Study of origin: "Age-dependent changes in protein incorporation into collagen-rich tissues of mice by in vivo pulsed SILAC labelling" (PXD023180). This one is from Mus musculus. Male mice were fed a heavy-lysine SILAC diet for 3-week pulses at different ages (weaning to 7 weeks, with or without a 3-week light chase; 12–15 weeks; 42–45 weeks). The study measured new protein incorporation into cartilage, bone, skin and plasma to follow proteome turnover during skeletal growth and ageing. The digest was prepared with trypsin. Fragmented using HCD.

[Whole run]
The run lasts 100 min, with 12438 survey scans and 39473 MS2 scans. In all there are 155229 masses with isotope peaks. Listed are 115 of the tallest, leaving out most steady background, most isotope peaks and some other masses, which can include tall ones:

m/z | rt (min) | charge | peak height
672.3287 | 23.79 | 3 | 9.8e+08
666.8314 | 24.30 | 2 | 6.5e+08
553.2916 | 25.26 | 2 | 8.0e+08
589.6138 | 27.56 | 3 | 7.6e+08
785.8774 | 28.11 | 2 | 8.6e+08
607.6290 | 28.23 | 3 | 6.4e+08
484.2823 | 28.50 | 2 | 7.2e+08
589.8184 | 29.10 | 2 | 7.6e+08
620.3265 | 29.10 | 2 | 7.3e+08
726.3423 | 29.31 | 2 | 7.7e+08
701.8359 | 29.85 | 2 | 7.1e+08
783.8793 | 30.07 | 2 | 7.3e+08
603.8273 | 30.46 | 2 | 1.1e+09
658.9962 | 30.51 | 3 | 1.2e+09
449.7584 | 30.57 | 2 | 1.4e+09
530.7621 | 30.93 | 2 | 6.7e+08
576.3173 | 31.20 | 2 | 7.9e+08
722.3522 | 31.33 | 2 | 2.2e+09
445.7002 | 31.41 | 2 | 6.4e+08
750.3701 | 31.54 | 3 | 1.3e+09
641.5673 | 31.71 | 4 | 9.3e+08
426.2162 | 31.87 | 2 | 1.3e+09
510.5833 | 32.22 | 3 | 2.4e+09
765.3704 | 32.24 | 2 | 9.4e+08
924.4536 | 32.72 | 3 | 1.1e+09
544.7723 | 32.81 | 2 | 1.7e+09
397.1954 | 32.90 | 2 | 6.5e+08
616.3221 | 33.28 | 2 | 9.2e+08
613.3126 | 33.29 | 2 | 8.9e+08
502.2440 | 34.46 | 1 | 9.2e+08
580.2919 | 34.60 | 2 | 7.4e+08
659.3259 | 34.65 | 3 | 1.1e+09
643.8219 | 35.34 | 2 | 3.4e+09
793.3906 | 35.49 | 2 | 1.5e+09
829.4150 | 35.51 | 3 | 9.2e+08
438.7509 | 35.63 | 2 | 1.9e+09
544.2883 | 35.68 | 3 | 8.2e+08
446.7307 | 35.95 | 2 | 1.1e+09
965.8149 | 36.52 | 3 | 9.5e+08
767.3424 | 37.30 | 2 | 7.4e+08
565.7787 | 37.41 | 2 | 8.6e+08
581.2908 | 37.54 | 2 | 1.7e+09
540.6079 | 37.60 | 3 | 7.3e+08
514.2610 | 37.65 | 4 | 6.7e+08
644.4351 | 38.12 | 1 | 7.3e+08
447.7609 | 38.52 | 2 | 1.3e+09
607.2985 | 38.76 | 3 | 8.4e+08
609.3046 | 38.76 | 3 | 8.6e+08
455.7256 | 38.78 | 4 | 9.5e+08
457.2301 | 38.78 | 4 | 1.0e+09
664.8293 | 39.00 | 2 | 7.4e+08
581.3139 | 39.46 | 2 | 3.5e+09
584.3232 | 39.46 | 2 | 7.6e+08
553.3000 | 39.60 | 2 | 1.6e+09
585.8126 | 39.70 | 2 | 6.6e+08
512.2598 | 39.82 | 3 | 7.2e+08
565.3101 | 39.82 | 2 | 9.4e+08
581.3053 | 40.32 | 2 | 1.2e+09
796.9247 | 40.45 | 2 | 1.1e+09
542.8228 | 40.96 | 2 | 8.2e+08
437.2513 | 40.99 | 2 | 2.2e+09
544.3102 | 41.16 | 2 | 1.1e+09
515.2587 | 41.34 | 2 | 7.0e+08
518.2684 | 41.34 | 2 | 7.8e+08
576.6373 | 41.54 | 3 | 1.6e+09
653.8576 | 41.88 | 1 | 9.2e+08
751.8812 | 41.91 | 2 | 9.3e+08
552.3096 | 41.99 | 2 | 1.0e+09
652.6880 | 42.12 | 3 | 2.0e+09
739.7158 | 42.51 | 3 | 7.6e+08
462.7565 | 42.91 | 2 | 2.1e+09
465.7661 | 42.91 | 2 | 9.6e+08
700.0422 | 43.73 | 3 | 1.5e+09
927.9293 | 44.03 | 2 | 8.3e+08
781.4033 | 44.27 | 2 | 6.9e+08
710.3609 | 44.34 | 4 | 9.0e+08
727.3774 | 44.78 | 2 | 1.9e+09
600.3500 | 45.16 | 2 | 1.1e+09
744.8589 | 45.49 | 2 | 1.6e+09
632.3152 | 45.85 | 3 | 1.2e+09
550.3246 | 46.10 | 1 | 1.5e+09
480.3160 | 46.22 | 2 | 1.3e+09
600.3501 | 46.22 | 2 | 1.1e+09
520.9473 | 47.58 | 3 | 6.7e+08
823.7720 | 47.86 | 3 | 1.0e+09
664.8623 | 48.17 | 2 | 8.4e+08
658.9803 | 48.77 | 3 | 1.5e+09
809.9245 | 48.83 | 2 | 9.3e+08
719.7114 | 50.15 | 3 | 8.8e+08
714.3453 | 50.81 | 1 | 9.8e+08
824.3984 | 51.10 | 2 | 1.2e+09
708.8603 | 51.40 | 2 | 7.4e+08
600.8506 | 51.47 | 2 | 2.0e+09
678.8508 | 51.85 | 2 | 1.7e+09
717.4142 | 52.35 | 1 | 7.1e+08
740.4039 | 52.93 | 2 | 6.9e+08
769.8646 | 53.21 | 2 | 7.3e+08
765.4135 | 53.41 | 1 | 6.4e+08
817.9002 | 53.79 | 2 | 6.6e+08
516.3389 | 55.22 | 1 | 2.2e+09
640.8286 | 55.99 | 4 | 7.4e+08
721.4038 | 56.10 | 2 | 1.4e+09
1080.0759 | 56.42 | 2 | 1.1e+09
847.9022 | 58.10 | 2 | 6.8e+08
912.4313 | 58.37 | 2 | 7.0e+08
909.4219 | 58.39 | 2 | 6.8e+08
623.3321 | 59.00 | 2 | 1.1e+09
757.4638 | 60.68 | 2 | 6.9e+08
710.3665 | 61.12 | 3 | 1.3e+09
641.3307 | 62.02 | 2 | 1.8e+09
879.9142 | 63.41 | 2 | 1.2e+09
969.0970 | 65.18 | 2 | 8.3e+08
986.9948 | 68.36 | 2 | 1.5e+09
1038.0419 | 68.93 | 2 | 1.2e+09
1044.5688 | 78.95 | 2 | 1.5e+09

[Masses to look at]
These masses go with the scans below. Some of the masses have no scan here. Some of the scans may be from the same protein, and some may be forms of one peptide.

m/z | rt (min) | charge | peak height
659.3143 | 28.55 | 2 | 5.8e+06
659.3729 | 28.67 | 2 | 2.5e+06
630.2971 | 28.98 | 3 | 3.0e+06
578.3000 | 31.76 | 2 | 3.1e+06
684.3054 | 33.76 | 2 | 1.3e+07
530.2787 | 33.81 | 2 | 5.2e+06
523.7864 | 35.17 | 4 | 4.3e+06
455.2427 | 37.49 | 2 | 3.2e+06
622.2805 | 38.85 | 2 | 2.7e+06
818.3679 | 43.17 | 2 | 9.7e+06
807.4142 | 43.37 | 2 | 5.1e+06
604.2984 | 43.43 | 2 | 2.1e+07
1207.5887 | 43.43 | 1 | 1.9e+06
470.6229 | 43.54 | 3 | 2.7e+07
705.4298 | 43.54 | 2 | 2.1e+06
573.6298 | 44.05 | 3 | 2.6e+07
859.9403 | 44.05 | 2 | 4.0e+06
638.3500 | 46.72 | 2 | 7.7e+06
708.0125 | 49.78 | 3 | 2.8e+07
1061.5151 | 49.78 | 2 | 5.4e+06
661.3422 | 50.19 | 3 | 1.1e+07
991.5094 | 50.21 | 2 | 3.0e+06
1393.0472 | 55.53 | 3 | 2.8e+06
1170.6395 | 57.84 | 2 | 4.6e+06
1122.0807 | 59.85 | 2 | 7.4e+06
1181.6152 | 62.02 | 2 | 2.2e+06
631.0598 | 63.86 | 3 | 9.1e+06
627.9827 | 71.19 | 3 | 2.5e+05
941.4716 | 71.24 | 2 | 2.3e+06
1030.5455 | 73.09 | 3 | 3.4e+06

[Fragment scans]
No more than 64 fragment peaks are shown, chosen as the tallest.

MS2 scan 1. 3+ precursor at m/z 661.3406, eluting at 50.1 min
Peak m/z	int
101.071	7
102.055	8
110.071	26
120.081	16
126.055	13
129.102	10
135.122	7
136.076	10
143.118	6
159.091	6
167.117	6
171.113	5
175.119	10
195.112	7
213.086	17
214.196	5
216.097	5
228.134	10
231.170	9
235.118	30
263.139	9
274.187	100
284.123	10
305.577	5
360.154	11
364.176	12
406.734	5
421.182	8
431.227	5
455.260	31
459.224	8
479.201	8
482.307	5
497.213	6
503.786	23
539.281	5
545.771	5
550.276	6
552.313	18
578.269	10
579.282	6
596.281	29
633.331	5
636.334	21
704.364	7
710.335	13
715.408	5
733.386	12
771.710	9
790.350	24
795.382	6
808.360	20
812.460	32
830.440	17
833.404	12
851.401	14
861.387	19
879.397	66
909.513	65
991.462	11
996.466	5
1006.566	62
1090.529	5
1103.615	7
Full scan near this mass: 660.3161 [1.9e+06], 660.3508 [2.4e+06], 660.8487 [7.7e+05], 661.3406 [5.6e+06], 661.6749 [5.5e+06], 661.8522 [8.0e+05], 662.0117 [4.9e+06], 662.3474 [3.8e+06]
First choice: HPFDVPDAPPPPNIVDVR
Match probability: 99%
From: Titin (Ttn, A2ASS6)
Identified fragments: 110.071 is immonium H | 120.081 is immonium F | 175.119 is y1 | 195.112 is y3(2+) | 213.086 is PD internal | 228.134 is NI internal | 235.118 is b2 | 274.187 is y2 | 284.123 is PDA internal | 360.154 is PFD internal | 364.176 is b3-H2O | 406.734 is y7(2+) | 455.260 is y8(2+) | 459.224 is PFDV internal | 479.201 is b4-H2O | 497.213 is b4 | 503.786 is y9(2+) | 539.281 is PNIVD internal | 552.313 is y10(2+) | 578.269 is b5-H2O | 596.281 is b5 | 636.334 is y12-H2O(2+) | 715.408 is y6 | 790.350 is b7-H2O | 808.360 is b7 | 812.460 is y7 | 851.401 is a8 | 861.387 is b8-H2O | 879.397 is b8 | 909.513 is y8 | 1006.566 is y9 | 1103.615 is y10

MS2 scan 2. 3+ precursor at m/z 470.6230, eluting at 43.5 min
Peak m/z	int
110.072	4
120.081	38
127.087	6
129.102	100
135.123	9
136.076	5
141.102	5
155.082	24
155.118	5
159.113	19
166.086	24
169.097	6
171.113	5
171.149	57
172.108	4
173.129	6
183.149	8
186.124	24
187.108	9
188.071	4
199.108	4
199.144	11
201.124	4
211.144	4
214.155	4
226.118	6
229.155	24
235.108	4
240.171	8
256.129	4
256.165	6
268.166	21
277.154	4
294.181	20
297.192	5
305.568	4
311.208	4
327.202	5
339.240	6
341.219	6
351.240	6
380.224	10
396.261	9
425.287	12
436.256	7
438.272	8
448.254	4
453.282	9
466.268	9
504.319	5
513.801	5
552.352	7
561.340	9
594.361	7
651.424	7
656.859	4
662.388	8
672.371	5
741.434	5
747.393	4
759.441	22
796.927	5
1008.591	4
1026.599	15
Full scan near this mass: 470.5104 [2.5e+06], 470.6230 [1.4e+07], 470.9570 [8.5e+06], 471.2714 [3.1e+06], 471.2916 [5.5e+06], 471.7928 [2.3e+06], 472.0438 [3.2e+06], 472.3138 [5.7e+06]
First choice: VVGKPGIPTGPIKF
Match probability: 99%
From: Titin (Ttn, A2ASS6)
Identified fragments: 120.081 is immonium F | 166.086 is y1 | 171.149 is a2 | 199.144 is b2 | 256.129 is PTG internal | 256.165 is b3 | 268.166 is PGI internal | 277.154 is y2-NH3 | 294.181 is y2 | 339.240 is PIK internal | 380.224 is y7(2+) | 396.261 is KPGI internal | 466.268 is PGIPT internal | 504.319 is y4 | 513.801 is y10(2+) | 561.340 is y5 | 594.361 is PTGPIK internal | 651.424 is b7 | 662.388 is y6 | 741.434 is y7-H2O | 759.441 is y7 | 1008.591 is y10-H2O | 1026.599 is y10

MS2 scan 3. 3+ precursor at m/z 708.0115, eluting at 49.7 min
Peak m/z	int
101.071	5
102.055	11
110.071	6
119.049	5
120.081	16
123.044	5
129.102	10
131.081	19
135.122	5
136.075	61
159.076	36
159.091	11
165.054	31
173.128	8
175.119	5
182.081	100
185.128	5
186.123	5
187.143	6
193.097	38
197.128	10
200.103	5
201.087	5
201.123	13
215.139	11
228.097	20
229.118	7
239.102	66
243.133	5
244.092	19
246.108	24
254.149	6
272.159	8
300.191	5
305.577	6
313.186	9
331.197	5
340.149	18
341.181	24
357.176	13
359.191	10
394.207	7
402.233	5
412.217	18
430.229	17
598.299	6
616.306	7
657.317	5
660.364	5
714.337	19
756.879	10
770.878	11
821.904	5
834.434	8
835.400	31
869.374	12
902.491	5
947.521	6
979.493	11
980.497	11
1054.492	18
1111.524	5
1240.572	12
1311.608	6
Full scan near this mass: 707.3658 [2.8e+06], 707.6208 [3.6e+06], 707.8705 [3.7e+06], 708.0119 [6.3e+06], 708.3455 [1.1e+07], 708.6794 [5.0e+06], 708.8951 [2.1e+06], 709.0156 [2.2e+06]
First choice: SASLAWGKPHYDGGLEITGY
Match probability: 99%
From: Titin (Ttn, A2ASS6)
Identified fragments: 102.055 is immonium E | 110.071 is immonium H | 131.081 is a2 | 136.075 is immonium Y | 159.076 is b2 | 159.091 is immonium W | 173.128 is SL-CO internal | 182.081 is y1 | 185.128 is LA internal | 186.123 is GK internal | 187.143 is IT-CO internal | 197.128 is IT-H2O internal | 201.123 is SL internal | 215.139 is IT internal | 228.097 is b3-H2O | 239.102 is y2 | 243.133 is LE internal | 246.108 is b3 | 254.149 is ASL-H2O internal | 272.159 is ASL internal | 331.197 is a4 | 340.149 is y3 | 341.181 is b4-H2O | 357.176 is GGLE internal | 359.191 is b4 | 402.233 is a5 | 412.217 is b5-H2O | 430.229 is b5 | 598.299 is b6-H2O | 616.306 is b6 | 657.317 is b12(2+) | 714.337 is b14(2+) | 770.878 is b15(2+) | 835.400 is b16(2+)

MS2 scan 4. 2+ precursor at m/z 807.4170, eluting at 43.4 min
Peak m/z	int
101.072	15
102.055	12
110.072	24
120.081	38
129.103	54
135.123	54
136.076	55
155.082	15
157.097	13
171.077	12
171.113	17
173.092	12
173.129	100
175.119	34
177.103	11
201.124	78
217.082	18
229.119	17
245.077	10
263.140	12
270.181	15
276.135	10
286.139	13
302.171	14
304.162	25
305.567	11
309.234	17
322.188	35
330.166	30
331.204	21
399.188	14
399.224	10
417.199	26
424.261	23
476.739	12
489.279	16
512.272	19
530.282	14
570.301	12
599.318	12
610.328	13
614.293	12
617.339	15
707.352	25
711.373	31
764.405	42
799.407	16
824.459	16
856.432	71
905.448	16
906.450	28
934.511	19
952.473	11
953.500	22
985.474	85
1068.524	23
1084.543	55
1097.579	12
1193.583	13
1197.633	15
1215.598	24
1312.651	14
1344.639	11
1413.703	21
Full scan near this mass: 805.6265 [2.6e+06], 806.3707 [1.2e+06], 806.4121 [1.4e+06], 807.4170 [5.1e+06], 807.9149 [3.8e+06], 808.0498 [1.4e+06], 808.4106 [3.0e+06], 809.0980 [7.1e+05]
First choice: TVTDLVEGGKYEFR
Match probability: 99%
From: Titin (Ttn, A2ASS6)
Identified fragments: 102.055 is immonium E | 120.081 is immonium F | 136.076 is immonium Y | 173.129 is a2 | 175.119 is y1 | 201.124 is b2 | 217.082 is TD internal | 229.119 is DL internal | 286.139 is VEG internal | 302.171 is b3 | 322.188 is y2 | 330.166 is TDL internal | 399.188 is b4-H2O | 399.224 is LVEG internal | 417.199 is b4 | 512.272 is b5-H2O | 530.282 is b5 | 599.318 is y10(2+) | 614.293 is y4 | 707.352 is y12(2+) | 799.407 is y6 | 856.432 is y7 | 985.474 is y8 | 1084.543 is y9 | 1197.633 is y10 | 1312.651 is y11 | 1413.703 is y12

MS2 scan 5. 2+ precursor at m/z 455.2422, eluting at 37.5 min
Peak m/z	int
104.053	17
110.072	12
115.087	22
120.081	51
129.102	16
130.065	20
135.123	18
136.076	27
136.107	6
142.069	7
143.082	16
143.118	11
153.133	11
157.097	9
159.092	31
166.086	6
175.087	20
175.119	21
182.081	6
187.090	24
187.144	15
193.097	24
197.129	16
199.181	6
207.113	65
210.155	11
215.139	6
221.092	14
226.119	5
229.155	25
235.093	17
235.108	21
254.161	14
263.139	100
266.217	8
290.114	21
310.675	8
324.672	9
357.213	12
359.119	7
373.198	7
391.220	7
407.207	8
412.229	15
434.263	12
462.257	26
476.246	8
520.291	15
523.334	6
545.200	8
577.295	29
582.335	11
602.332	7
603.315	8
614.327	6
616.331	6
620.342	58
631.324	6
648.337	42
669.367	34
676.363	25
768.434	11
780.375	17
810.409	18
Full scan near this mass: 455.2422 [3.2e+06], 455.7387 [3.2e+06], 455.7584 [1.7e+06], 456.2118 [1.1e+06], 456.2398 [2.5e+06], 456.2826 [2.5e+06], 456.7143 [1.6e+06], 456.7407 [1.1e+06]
First choice: VGDDAWIK[Label:13C(6)]
Match probability: 80%
Also possible: none of these (20%)
From: Titin (Ttn, A2ASS6), if the peptide is right
Identified fragments: 129.102 is a2 | 135.123 is y1-H2O | 136.107 is y1-NH3 | 153.133 is y1 | 157.097 is b2 | 159.092 is immonium W | 266.217 is y2 | 523.334 is y4 | 810.409 is y7

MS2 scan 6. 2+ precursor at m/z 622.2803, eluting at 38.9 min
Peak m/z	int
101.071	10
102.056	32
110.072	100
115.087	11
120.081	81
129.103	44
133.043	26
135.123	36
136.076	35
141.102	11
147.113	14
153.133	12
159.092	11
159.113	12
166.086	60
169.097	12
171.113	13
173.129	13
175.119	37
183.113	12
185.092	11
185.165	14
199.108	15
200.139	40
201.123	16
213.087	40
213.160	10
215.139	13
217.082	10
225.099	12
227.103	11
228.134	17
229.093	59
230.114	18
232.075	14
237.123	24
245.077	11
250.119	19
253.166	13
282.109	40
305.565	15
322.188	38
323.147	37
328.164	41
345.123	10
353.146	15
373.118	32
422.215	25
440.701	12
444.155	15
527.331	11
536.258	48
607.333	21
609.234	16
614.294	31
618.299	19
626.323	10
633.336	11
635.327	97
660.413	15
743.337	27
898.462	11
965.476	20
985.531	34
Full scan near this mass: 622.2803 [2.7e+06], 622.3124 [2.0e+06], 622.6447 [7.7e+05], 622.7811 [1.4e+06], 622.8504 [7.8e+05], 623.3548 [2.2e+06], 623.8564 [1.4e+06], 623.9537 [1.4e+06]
First choice: ANHVNVPDC[Carbamidomethyl]AF
Match probability: 99%
From: Titin (Ttn, A2ASS6)
Identified fragments: 110.072 is immonium H | 120.081 is immonium F | 133.043 is immonium C(cam) | 166.086 is y1 | 237.123 is y2 | 323.147 is b3 | 373.118 is PDC[Carbamidomethyl] internal | 422.215 is b4 | 444.155 is PDC[Carbamidomethyl]A internal | 536.258 is b5 | 607.333 is a6 | 609.234 is y5 | 618.299 is b6-NH3 | 635.327 is b6

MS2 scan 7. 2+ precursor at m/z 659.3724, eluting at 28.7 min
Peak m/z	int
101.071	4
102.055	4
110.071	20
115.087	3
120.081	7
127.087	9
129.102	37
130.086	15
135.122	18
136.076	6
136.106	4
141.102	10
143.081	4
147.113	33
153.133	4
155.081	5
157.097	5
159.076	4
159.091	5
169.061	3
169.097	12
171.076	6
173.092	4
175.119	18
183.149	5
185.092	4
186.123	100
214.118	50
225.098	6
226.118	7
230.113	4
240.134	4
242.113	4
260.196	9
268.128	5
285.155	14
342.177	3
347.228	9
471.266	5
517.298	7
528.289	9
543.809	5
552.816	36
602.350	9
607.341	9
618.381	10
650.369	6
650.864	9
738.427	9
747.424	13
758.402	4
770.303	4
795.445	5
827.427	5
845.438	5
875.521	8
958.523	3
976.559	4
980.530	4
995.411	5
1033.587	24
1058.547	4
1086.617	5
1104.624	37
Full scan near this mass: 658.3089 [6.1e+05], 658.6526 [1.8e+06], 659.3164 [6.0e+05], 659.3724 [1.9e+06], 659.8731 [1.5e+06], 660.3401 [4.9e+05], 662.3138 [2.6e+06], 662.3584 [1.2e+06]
First choice: NVAGTKEGTLSIK
Match probability: 99%
From: Titin (Ttn, A2ASS6)
Identified fragments: 102.055 is immonium E | 129.102 is y1-H2O | 130.086 is y1-NH3 | 147.113 is y1 | 159.076 is GT internal | 186.123 is a2 | 214.118 is b2 | 230.113 is AGT internal | 260.196 is y2 | 268.128 is b3-NH3 | 285.155 is b3 | 342.177 is b4 | 347.228 is y3 | 517.298 is y10(2+) | 543.809 is y11-H2O(2+) | 552.816 is y11(2+) | 602.350 is y12(2+) | 618.381 is y6 | 650.369 is prec-H2O(2+) | 650.864 is prec-NH3(2+) | 747.424 is y7 | 875.521 is y8 | 976.559 is y9 | 1033.587 is y10 | 1058.547 is b11 | 1086.617 is y11-H2O | 1104.624 is y11

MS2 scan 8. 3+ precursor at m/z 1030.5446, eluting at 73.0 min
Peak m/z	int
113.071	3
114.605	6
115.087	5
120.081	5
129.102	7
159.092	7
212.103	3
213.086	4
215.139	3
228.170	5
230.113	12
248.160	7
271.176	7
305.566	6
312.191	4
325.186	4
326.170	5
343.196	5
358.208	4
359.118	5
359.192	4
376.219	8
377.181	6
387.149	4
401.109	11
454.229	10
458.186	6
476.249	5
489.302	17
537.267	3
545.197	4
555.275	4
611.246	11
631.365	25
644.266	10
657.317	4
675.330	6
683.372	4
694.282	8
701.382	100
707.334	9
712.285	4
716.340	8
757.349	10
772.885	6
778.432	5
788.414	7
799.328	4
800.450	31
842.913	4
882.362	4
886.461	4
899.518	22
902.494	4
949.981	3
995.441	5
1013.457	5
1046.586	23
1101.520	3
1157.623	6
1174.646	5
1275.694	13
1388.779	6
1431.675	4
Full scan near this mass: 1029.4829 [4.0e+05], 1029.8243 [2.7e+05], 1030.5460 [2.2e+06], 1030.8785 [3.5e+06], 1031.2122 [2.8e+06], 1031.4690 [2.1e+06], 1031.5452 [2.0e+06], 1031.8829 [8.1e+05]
First choice: VGDDAWIKDTTGTALRITQFVVPDLQTK picked at isotope +1
Match probability: 99%
From: Titin (Ttn, A2ASS6)
Identified fragments: 120.081 is immonium F | 129.102 is a2 | 159.092 is immonium W | 212.103 is TQ-H2O internal | 213.086 is PD internal | 215.139 is IT internal | 230.113 is TQ internal | 248.160 is y2 | 325.186 is ITQ-H2O internal | 326.170 is PDL internal | 343.196 is ITQ internal | 358.208 is y3-H2O | 359.118 is GDDA internal | 359.192 is y3-NH3 | 376.219 is y3 | 377.181 is TQF internal | 387.149 is b4 | 454.229 is PDLQ internal | 458.186 is b5 | 476.249 is TQFV internal | 489.302 is y4 | 555.275 is PDLQT internal | 644.266 is b6 | 683.372 is y6-H2O | 701.382 is y6 | 707.334 is b14-H2O(2+) | 716.340 is b14(2+) | 757.349 is b7 | 772.885 is b15(2+) | 800.450 is y7 | 899.518 is y8 | 1046.586 is y9 | 1101.520 is b10 | 1157.623 is y10-NH3 | 1174.646 is y10 | 1275.694 is y11 | 1388.779 is y12 | 1431.675 is b14

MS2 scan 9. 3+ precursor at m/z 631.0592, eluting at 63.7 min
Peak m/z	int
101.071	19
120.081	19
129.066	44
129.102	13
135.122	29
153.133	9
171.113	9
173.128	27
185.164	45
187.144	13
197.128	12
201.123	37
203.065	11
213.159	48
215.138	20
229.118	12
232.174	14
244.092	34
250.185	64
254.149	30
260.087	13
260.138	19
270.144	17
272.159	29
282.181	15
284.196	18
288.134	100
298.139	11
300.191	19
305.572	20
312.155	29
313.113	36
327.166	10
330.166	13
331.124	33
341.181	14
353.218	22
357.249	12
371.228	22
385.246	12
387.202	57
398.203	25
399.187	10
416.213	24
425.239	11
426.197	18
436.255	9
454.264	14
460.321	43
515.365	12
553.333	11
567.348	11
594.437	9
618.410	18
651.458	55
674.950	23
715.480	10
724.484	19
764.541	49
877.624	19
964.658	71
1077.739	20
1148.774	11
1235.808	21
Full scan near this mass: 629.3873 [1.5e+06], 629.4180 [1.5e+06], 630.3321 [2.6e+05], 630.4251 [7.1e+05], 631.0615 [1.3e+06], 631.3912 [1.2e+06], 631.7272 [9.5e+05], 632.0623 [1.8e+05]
First choice: AGDSIVLSAISILGK[Label:13C(6)]PLPK[Label:13C(6)]
Match probability: 99%
From: Titin (Ttn, A2ASS6)
Identified fragments: 101.071 is a2 | 129.066 is b2 | 135.122 is y1-H2O | 153.133 is y1 | 171.113 is LG internal | 173.128 is SI-CO internal | 185.164 is IV-CO internal | 201.123 is SI internal | 203.065 is DS internal | 213.159 is IV internal | 232.174 is y2-H2O | 244.092 is b3 | 250.185 is y2 | 254.149 is LSA-H2O internal | 260.087 is GDS internal | 272.159 is LSA internal | 282.181 is SIV-H2O internal | 284.196 is ILG internal | 300.191 is SIV internal | 313.113 is b4-H2O | 331.124 is b4 | 371.228 is VLSA internal | 385.246 is LSAI internal | 426.197 is b5-H2O | 460.321 is y4 | 594.437 is y5 | 618.410 is y12(2+) | 651.458 is y6 | 674.950 is y13(2+) | 715.480 is y14-H2O(2+) | 724.484 is y14(2+) | 764.541 is y7 | 877.624 is y8 | 964.658 is y9 | 1077.739 is y10 | 1148.774 is y11 | 1235.808 is y12

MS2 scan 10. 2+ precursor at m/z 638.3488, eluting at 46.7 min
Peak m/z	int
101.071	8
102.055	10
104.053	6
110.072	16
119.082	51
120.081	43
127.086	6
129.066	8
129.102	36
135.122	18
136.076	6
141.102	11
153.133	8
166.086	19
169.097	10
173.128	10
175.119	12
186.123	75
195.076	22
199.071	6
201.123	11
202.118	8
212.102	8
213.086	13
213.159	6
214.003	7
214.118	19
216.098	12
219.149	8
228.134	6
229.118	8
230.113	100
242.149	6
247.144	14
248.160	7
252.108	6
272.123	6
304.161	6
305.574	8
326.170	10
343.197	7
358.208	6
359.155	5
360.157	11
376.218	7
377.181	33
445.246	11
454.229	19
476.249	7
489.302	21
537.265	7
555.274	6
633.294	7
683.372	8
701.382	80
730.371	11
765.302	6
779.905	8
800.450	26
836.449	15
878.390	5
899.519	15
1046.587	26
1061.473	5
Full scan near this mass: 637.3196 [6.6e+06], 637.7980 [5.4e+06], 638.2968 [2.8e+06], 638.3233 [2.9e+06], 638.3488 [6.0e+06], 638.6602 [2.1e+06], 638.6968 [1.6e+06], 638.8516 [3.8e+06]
First choice: TQFVVPDLQTK
Match probability: 99%
From: Titin (Ttn, A2ASS6)
Identified fragments: 101.071 is immonium Q | 120.081 is immonium F | 129.102 is y1-H2O | 201.123 is DL-CO internal | 202.118 is a2 | 212.102 is b2-H2O | 213.086 is b2-NH3 | 219.149 is FV-CO internal | 229.118 is DL internal | 230.113 is b2 | 242.149 is LQ internal | 247.144 is FV internal | 248.160 is y2 | 326.170 is PDL internal | 343.197 is LQT internal | 358.208 is y3-H2O | 360.157 is b3-NH3 | 376.218 is y3 | 377.181 is b3 | 454.229 is PDLQ internal | 476.249 is b4 | 489.302 is y4 | 555.274 is PDLQT internal | 683.372 is y6-H2O | 701.382 is y6 | 800.450 is y7 | 899.519 is y8 | 1046.587 is y9

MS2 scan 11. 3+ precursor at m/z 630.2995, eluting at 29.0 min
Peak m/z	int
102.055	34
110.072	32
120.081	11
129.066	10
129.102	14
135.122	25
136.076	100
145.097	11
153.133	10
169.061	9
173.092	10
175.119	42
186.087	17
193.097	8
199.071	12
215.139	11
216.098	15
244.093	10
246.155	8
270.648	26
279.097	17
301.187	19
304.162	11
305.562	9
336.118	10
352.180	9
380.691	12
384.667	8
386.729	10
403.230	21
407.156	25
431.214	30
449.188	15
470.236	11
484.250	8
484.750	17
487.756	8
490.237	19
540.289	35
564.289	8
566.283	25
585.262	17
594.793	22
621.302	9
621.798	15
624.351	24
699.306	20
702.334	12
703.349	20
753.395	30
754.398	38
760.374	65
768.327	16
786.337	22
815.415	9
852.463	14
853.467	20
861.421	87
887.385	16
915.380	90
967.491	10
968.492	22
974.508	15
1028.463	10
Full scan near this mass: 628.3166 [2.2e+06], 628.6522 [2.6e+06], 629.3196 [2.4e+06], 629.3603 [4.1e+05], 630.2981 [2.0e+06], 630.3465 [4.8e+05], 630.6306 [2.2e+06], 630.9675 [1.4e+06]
First choice: RPTDDGGSEITGYHVER
Match probability: 99%
From: Titin (Ttn, A2ASS6)
Identified fragments: 102.055 is immonium E | 110.072 is immonium H | 136.076 is immonium Y | 175.119 is y1 | 215.139 is IT internal | 270.648 is y4(2+) | 304.162 is y2 | 352.180 is y5(2+) | 380.691 is y6(2+) | 384.667 is b8-H2O(2+) | 403.230 is y3 | 431.214 is y7(2+) | 449.188 is b9-H2O(2+) | 470.236 is b4 | 487.756 is y8(2+) | 540.289 is y4 | 585.262 is b5 | 699.306 is b7 | 703.349 is y5 | 760.374 is y6 | 768.327 is b8-H2O | 786.337 is b8 | 861.421 is y7 | 887.385 is a9 | 915.380 is b9 | 974.508 is y8 | 1028.463 is b10

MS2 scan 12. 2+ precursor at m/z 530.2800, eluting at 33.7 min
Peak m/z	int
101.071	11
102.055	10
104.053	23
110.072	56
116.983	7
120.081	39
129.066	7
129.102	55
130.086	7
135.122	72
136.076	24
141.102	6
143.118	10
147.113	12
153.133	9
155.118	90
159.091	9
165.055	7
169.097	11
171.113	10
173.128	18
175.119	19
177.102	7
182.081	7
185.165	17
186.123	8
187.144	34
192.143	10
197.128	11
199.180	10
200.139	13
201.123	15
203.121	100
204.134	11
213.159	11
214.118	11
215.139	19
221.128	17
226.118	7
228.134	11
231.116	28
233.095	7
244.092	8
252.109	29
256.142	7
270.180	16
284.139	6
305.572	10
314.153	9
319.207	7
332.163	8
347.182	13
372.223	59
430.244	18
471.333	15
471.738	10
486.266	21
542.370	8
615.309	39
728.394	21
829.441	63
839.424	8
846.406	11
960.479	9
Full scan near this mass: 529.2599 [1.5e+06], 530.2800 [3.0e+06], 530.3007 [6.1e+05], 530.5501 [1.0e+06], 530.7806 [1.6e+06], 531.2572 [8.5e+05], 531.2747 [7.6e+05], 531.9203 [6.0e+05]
First choice: VMTIENPAGK
Match probability: 99%
From: Titin (Ttn, A2ASS6)
Identified fragments: 102.055 is immonium E | 104.053 is immonium M | 129.102 is y1-H2O | 130.086 is y1-NH3 | 147.113 is y1 | 186.123 is y2-H2O | 203.121 is a2 | 204.134 is y2 | 226.118 is PAG internal | 231.116 is b2 | 314.153 is b3-H2O | 332.163 is b3 | 372.223 is y4 | 471.738 is y9-H2O(2+) | 486.266 is y5 | 615.309 is y6 | 728.394 is y7 | 829.441 is y8 | 960.479 is y9

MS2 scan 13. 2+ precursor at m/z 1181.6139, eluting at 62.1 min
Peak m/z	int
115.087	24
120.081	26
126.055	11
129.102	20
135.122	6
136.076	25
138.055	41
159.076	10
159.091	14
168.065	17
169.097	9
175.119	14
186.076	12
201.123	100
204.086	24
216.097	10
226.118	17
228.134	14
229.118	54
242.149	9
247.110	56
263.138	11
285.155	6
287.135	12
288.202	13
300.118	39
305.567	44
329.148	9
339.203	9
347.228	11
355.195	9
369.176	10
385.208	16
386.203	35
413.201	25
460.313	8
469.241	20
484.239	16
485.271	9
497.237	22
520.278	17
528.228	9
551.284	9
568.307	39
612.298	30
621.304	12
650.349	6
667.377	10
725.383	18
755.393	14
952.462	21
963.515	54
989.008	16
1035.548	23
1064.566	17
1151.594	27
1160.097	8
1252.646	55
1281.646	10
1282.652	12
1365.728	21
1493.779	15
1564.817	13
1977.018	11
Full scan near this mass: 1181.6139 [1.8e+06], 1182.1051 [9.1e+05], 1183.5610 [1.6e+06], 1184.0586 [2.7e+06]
First choice: DIR[Deamidated]PSDIAQITSTPTSSMLTVK
Match probability: 90%
From: Titin (Ttn, A2ASS6)
Identified fragments: 129.102 is y1-H2O | 201.123 is a2 | 229.118 is b2 | 300.118 is PSD internal | 347.228 is y3 | 369.176 is b3-NH3 | 386.203 is b3 | 413.201 is PSDI internal | 460.313 is y4 | 484.239 is PSDIA internal | 612.298 is PSDIAQ internal | 963.515 is y9 | 989.008 is y19(2+) | 1064.566 is y10 | 1151.594 is y11 | 1252.646 is y12 | 1365.728 is y13 | 1493.779 is y14 | 1564.817 is y15 | 1977.018 is y19

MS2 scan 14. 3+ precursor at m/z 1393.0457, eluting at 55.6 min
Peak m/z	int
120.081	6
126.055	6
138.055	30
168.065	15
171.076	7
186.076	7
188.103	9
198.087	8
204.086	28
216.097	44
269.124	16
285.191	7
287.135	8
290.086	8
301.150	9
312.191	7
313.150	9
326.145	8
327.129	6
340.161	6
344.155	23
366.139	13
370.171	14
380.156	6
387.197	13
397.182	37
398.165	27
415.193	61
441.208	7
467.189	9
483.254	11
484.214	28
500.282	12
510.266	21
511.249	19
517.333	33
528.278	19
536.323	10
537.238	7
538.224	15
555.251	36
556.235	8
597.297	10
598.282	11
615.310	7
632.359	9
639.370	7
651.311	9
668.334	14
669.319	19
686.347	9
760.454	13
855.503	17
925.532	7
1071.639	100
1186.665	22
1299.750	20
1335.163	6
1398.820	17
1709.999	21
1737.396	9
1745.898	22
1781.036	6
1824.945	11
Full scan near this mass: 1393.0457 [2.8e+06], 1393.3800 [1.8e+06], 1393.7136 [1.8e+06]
First choice: NTAGAISAPSESTGTIIC[Carbamidomethyl]KDEYEAPTIVLDPTIKDGLTVK picked at isotope +1
Match probability: 90%
From: Titin (Ttn, A2ASS6)
Identified fragments: 188.103 is a2 | 198.087 is b2-H2O | 216.097 is b2 | 269.124 is b3-H2O | 287.135 is b3 | 301.150 is KDG internal | 312.191 is PTI internal | 326.145 is b4-H2O | 327.129 is b4-NH3 | 344.155 is b4 | 387.197 is a5 | 397.182 is b5-H2O | 398.165 is b5-NH3 | 415.193 is b5 | 500.282 is a6 | 510.266 is b6-H2O | 511.249 is b6-NH3 | 517.333 is y5 | 528.278 is b6 | 536.323 is y10(2+) | 597.297 is b7-H2O | 598.282 is b7-NH3 | 615.310 is b7 | 632.359 is y6 | 639.370 is PTIVLD internal | 668.334 is b8-H2O | 669.319 is b8-NH3 | 686.347 is b8 | 760.454 is y7 | 855.503 is y16(2+) | 1071.639 is y10 | 1186.665 is y11 | 1299.750 is y12 | 1398.820 is y13 | 1709.999 is y16 | 1737.396 is y32-NH3(2+) | 1745.898 is y32(2+) | 1781.036 is y17

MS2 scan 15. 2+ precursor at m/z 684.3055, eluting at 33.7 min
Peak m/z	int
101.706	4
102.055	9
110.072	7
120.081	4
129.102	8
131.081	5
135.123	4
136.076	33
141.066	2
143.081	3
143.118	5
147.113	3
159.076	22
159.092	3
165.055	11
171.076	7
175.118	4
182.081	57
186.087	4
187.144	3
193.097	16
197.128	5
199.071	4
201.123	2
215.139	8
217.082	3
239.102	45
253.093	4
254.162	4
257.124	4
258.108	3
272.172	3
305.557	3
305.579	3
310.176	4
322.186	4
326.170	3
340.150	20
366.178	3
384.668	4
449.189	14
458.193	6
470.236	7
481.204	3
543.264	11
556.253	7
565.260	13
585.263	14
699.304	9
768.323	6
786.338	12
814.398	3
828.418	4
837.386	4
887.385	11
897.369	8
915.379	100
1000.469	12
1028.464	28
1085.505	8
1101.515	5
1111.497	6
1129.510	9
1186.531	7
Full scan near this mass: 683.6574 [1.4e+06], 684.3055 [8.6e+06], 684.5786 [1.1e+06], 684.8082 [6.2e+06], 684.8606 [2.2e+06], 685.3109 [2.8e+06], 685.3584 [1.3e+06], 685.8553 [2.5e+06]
Relative to scan 11, the neutral mass is about 521.28 Da lighter. Recurring here: scan 11's b4, b5, b7, b8, b9 and b10. Moved by the same mass: that scan's y7 to 340.150 (y3 here).
First choice: RPTDDGGSEITGY
Match probability: 99%
From: Titin (Ttn, A2ASS6)
Identified fragments: 102.055 is immonium E | 131.081 is TG-CO internal | 136.076 is immonium Y | 141.066 is TG-H2O internal | 159.076 is TG internal | 182.081 is y1 | 187.144 is IT-CO internal | 197.128 is IT-H2O internal | 199.071 is TD-H2O internal | 215.139 is IT internal | 217.082 is TD internal | 239.102 is y2 | 254.162 is b2 | 340.150 is y3 | 384.668 is b8-H2O(2+) | 449.189 is b9-H2O(2+) | 458.193 is b9(2+) | 470.236 is b4 | 556.253 is b11-H2O(2+) | 565.260 is b11(2+) | 585.263 is b5 | 699.304 is b7 | 768.323 is b8-H2O | 786.338 is b8 | 887.385 is a9 | 897.369 is b9-H2O | 915.379 is b9 | 1000.469 is a10 | 1028.464 is b10 | 1101.515 is a11 | 1111.497 is b11-H2O | 1129.510 is b11 | 1186.531 is b12

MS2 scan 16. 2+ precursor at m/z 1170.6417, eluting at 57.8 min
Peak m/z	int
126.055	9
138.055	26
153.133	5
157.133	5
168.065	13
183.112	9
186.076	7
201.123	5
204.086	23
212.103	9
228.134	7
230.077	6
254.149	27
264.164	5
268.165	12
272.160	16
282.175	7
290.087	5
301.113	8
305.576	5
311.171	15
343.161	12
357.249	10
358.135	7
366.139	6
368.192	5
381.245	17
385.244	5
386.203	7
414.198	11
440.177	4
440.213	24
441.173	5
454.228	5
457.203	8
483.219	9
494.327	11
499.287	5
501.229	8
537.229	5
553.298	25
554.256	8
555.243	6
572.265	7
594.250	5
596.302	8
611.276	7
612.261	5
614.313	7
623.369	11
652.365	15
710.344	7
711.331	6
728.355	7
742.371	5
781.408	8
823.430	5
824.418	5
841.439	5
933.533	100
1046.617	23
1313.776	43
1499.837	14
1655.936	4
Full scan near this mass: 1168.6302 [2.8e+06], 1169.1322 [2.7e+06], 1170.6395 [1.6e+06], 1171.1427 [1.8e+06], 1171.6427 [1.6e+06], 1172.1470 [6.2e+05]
First choice: ISAINDAGVGEPAVIPNVEIVEK[Label:13C(6)]
Match probability: 99%
From: Titin (Ttn, A2ASS6)
Identified fragments: 153.133 is y1 | 183.112 is b2-H2O | 201.123 is b2 | 212.103 is PN internal | 228.134 is IN internal | 230.077 is ND internal | 254.149 is b3-H2O | 264.164 is y2-H2O | 268.165 is PAV internal | 272.160 is b3 | 282.175 is y2 | 301.113 is NDA internal | 311.171 is PNV internal | 343.161 is IND internal | 357.249 is a4 | 358.135 is NDAG internal | 381.245 is y3 | 385.244 is b4 | 386.203 is SAIN internal | 414.198 is AIND internal | 440.213 is PNVE internal | 494.327 is y4 | 499.287 is b5 | 553.298 is PNVEI internal | 596.302 is b6-H2O | 614.313 is b6 | 623.369 is y5 | 652.365 is PNVEIV internal | 742.371 is b8 | 823.430 is b9-H2O | 824.418 is b9-NH3 | 841.439 is b9 | 933.533 is y8 | 1046.617 is y9 | 1313.776 is y12 | 1499.837 is y14 | 1655.936 is y16

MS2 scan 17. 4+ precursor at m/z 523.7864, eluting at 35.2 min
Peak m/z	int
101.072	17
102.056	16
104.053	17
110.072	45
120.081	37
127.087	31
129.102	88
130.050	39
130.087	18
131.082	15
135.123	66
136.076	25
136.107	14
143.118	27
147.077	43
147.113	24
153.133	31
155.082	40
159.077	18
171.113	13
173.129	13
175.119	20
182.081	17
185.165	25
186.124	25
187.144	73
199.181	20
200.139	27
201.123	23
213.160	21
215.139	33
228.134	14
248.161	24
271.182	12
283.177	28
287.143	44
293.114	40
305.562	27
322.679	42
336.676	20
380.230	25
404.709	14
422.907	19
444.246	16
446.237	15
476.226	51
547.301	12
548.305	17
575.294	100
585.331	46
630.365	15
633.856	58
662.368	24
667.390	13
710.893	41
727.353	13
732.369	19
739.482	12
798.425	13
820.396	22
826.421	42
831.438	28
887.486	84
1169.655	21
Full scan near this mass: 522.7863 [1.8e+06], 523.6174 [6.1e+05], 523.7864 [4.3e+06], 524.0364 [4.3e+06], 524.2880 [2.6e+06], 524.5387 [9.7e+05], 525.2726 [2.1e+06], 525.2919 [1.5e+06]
First choice: VDRFGPPGPPGKPEISNVTK
Match probability: 90%
From: Titin (Ttn, A2ASS6)
Identified fragments: 102.056 is immonium E | 120.081 is immonium F | 129.102 is y1-H2O | 130.087 is y1-NH3 | 147.113 is y1 | 248.161 is y2 | 283.177 is PGK internal | 336.676 is b6(2+) | 380.230 is PPGK internal | 404.709 is b8-H2O(2+) | 422.907 is y12(3+) | 444.246 is y8(2+) | 446.237 is PPGPP internal | 476.226 is DRFG internal | 547.301 is a5 | 548.305 is y5 | 575.294 is b5 | 585.331 is y11(2+) | 633.856 is y12(2+) | 662.368 is y13(2+) | 710.893 is y14(2+) | 798.425 is a8 | 826.421 is b8 | 887.486 is y8 | 1169.655 is y11

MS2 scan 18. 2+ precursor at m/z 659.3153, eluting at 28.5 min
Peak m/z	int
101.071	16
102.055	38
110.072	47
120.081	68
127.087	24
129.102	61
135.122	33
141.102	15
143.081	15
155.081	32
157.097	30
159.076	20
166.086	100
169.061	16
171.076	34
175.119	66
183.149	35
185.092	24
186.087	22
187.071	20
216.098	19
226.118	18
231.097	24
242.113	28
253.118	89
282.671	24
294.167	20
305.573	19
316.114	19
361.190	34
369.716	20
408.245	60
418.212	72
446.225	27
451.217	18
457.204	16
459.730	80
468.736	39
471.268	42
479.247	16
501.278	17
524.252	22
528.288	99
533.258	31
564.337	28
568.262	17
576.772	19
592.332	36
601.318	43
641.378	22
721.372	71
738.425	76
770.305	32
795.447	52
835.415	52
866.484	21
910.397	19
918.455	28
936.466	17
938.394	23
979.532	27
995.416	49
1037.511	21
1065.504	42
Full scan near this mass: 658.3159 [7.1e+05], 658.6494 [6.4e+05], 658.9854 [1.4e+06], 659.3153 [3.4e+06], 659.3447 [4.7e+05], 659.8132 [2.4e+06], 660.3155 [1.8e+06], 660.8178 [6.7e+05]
First choice: HRANIENTESF
Match probability: 99%
From: Titin (Ttn, A2ASS6)
Identified fragments: 102.055 is immonium E | 110.072 is immonium H | 120.081 is immonium F | 166.086 is y1 | 253.118 is y2 | 294.167 is b2 | 361.190 is b6(2+) | 418.212 is b7(2+) | 459.730 is b8-H2O(2+) | 468.736 is b8(2+) | 479.247 is b4 | 524.252 is b9-H2O(2+) | 533.258 is b9(2+) | 564.337 is a5 | 568.262 is b10-NH3(2+) | 576.772 is b10(2+) | 592.332 is b5 | 721.372 is b6 | 835.415 is b7 | 918.455 is b8-H2O | 936.466 is b8 | 1037.511 is a9 | 1065.504 is b9

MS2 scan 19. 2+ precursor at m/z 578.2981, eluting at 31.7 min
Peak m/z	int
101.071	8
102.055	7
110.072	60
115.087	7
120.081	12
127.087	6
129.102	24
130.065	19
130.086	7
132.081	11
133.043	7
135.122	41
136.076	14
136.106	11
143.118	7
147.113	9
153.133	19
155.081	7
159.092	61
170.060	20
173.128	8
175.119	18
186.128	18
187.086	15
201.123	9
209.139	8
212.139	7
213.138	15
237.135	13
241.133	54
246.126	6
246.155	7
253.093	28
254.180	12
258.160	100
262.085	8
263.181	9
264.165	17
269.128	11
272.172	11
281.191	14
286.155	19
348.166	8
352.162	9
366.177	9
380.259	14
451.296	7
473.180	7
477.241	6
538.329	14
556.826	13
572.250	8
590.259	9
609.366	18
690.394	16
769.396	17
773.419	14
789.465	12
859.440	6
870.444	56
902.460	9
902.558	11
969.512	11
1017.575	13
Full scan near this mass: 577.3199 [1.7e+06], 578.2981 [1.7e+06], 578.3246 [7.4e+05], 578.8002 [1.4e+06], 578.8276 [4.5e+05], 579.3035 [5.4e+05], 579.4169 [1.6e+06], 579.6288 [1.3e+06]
First choice: WVTC[Carbamidomethyl]ASAVQK[Label:13C(6)]
Match probability: 99%
From: Titin (Ttn, A2ASS6)
Identified fragments: 101.071 is immonium Q | 133.043 is immonium C(cam) | 135.122 is y1-H2O | 136.106 is y1-NH3 | 153.133 is y1 | 159.092 is immonium W | 258.160 is a2 | 263.181 is y2-H2O | 264.165 is y2-NH3 | 281.191 is y2 | 286.155 is b2 | 380.259 is y3 | 451.296 is y4 | 538.329 is y5 | 609.366 is y6 | 769.396 is y7 | 870.444 is y8 | 969.512 is y9

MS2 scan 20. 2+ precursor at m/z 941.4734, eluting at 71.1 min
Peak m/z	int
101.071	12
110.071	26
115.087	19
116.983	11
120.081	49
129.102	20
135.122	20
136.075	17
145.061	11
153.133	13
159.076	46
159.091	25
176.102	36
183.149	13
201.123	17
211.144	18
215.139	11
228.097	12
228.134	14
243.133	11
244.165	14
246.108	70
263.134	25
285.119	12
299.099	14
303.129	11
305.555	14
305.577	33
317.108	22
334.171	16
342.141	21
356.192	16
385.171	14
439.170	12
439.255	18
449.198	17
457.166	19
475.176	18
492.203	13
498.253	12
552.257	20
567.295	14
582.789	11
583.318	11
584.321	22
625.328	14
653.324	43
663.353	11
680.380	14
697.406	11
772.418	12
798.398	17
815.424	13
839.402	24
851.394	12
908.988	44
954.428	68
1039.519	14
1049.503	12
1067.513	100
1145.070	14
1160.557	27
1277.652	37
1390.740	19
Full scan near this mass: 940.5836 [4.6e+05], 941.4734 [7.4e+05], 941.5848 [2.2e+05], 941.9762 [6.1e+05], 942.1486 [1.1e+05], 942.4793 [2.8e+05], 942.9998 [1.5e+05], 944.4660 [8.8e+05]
First choice: DSVTLHWDLPLIDGGSR[Deamidated]
Match probability: 90%
From: Titin (Ttn, A2ASS6)
Identified fragments: 110.071 is immonium H | 145.061 is GS internal | 159.076 is y1-NH3 | 159.091 is immonium W | 176.102 is y1 | 183.149 is LP-CO internal | 201.123 is VT internal | 211.144 is LP internal | 215.139 is TL internal | 246.108 is y2-NH3 | 263.134 is y2 | 303.129 is y3-NH3 | 317.108 is DGGS internal | 385.171 is b4-H2O | 439.170 is HWD internal | 439.255 is DLPL internal | 475.176 is y5-NH3 | 492.203 is y5 | 498.253 is b5-H2O | 552.257 is LHWD internal | 582.789 is b10(2+) | 625.328 is a6 | 653.324 is b6 | 798.398 is y8-NH3 | 815.424 is y8 | 839.402 is b7 | 954.428 is b8 | 1039.519 is a9 | 1049.503 is b9-H2O | 1067.513 is b9 | 1277.652 is b11 | 1390.740 is b12

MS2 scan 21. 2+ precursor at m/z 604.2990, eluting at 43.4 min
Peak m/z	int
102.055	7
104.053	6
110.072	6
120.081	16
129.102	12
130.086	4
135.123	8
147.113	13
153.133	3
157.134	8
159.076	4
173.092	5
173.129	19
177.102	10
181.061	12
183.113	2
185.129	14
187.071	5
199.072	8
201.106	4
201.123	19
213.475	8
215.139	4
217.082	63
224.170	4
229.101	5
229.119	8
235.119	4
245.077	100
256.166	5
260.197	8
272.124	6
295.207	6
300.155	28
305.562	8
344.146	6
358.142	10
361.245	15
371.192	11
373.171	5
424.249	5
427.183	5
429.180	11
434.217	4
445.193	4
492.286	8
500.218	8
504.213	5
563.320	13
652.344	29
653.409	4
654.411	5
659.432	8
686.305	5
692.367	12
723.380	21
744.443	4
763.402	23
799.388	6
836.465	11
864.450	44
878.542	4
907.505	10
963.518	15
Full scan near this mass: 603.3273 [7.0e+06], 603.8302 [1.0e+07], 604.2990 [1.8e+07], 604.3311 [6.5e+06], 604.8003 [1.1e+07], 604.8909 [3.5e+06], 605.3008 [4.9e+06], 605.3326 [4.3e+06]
First choice: DEVTAEAMTLK
Match probability: 99%
From: Titin (Ttn, A2ASS6)
Identified fragments: 102.055 is immonium E | 104.053 is immonium M | 129.102 is y1-H2O | 130.086 is y1-NH3 | 147.113 is y1 | 173.092 is TA internal | 173.129 is VT-CO internal | 183.113 is VT-H2O internal | 201.123 is VT internal | 215.139 is TL internal | 217.082 is a2 | 229.119 is EV internal | 245.077 is b2 | 260.197 is y2 | 272.124 is AEA internal | 344.146 is b3 | 361.245 is y3 | 373.171 is TAEA internal | 427.183 is b4-H2O | 445.193 is b4 | 492.286 is y4 | 563.320 is y5 | 692.367 is y6 | 763.402 is y7 | 864.450 is y8 | 963.518 is y9

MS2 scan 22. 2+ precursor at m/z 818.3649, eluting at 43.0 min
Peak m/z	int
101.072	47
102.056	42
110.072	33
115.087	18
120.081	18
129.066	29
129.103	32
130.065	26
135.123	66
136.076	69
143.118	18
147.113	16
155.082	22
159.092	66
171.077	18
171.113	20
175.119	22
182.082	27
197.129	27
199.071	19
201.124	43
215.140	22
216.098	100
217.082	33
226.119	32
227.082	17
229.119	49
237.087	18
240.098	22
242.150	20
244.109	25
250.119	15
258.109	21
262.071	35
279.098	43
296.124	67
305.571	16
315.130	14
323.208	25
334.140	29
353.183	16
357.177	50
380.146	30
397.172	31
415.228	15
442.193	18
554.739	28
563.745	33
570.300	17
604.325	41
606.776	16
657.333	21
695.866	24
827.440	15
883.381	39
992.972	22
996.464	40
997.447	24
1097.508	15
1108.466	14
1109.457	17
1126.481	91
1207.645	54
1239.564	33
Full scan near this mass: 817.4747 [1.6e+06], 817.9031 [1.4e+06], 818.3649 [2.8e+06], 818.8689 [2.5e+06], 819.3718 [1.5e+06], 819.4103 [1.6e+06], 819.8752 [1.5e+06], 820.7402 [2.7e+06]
First choice: WGPPKDDGGSEITNY
Match probability: 90%
From: Titin (Ttn, A2ASS6)
Identified fragments: 102.056 is immonium E | 136.076 is immonium Y | 159.092 is immonium W | 182.082 is y1 | 244.109 is b2 | 279.098 is y2-NH3 | 296.124 is y2 | 323.208 is PPK internal | 380.146 is y3-NH3 | 397.172 is y3 | 554.739 is b11-H2O(2+) | 563.745 is b11(2+) | 997.447 is b10 | 1108.466 is b11-H2O | 1109.457 is b11-NH3 | 1126.481 is b11 | 1239.564 is b12

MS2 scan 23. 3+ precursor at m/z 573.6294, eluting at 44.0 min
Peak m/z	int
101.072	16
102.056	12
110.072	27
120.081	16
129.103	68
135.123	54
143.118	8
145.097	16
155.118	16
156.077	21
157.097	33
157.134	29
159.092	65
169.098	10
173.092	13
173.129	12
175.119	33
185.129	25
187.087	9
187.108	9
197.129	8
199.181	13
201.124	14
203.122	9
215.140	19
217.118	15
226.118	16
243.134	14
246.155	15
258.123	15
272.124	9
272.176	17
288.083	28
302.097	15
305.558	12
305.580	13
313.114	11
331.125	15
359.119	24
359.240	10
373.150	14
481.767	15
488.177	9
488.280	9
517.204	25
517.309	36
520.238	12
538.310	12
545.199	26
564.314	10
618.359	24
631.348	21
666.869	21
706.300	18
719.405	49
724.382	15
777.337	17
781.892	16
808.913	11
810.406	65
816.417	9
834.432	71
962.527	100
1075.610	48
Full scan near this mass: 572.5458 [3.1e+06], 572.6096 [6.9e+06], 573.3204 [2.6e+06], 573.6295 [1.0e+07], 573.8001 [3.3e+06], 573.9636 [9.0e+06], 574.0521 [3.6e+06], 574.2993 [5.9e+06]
First choice: VGDDAWIKDTTGTALR
Match probability: 99%
From: Titin (Ttn, A2ASS6)
Identified fragments: 129.103 is a2 | 145.097 is TA-CO internal | 157.097 is b2 | 157.134 is AL-CO internal | 159.092 is immonium W | 173.092 is TA internal | 175.119 is y1 | 185.129 is AL internal | 258.123 is AW internal | 272.124 is b3 | 288.083 is GDD internal | 302.097 is DDA internal | 359.119 is GDDA internal | 359.240 is y3 | 373.150 is DAW internal | 481.767 is y9(2+) | 488.177 is DDAW internal | 517.309 is y5 | 538.310 is y10(2+) | 618.359 is y6 | 631.348 is y11(2+) | 666.869 is y12(2+) | 719.405 is y7 | 724.382 is y13(2+) | 781.892 is y14(2+) | 810.406 is y15(2+) | 816.417 is y8-H2O | 834.432 is y8 | 962.527 is y9 | 1075.610 is y10

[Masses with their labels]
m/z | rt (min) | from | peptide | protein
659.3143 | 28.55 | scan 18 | HRANIENTESF | Ttn
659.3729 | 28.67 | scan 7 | NVAGTKEGTLSIK | Ttn
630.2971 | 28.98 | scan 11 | RPTDDGGSEITGYHVER | Ttn
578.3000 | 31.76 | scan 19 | WVTC[Carbamidomethyl]ASAVQK[Label:13C(6)] | Ttn
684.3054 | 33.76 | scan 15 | RPTDDGGSEITGY | Ttn
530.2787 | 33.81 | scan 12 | VMTIENPAGK | Ttn
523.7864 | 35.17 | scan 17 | VDRFGPPGPPGKPEISNVTK | Ttn
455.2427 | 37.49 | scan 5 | VGDDAWIK[Label:13C(6)] (uncertain) | Ttn, if the peptide is right
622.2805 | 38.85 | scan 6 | ANHVNVPDC[Carbamidomethyl]AF | Ttn
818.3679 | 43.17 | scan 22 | WGPPKDDGGSEITNY | Ttn
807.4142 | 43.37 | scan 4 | TVTDLVEGGKYEFR | Ttn
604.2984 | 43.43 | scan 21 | DEVTAEAMTLK | Ttn
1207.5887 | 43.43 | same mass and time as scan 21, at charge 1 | DEVTAEAMTLK | Ttn
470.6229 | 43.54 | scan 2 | VVGKPGIPTGPIKF | Ttn
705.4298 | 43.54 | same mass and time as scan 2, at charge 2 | VVGKPGIPTGPIKF | Ttn
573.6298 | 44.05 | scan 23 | VGDDAWIKDTTGTALR | Ttn
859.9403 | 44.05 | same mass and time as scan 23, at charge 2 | VGDDAWIKDTTGTALR | Ttn
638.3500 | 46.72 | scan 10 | TQFVVPDLQTK | Ttn
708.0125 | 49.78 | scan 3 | SASLAWGKPHYDGGLEITGY | Ttn
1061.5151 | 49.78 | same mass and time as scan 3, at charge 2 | SASLAWGKPHYDGGLEITGY | Ttn
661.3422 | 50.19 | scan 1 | HPFDVPDAPPPPNIVDVR | Ttn
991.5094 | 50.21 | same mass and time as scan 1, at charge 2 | HPFDVPDAPPPPNIVDVR | Ttn
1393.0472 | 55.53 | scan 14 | NTAGAISAPSESTGTIIC[Carbamidomethyl]KDEYEAPTIVLDPTIKDGLTVK picked at isotope +1 | Ttn
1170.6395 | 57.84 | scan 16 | ISAINDAGVGEPAVIPNVEIVEK[Label:13C(6)] | Ttn
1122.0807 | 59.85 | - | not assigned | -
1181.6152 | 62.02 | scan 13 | DIR[Deamidated]PSDIAQITSTPTSSMLTVK | Ttn
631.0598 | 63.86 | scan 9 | AGDSIVLSAISILGK[Label:13C(6)]PLPK[Label:13C(6)] | Ttn
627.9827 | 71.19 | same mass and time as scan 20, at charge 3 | DSVTLHWDLPLIDGGSR[Deamidated] | Ttn
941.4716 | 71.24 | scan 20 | DSVTLHWDLPLIDGGSR[Deamidated] | Ttn
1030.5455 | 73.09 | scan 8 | VGDDAWIKDTTGTALRITQFVVPDLQTK picked at isotope +1 | Ttn

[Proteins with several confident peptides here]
- Scans 1, 2, 3, 4, 6, 7, 8, 9, 10, 11, 12, 13, 14, 15, 16, 17, 18, 19, 20, 21, 22 and 23: 22 peptides of Titin (Ttn, A2ASS6). These scans cover residues 21848-21900, 21912-21921, 21960-21977, 22112-22136, 22141-22199, 22208-22229, 22355-22374, 22383-22399, 22477-22496, 22503-22530, 22537-22559, 22608-22618, 22635-22644 and 22671-22687 of its 35213 residues. Scan 5 may belong here too.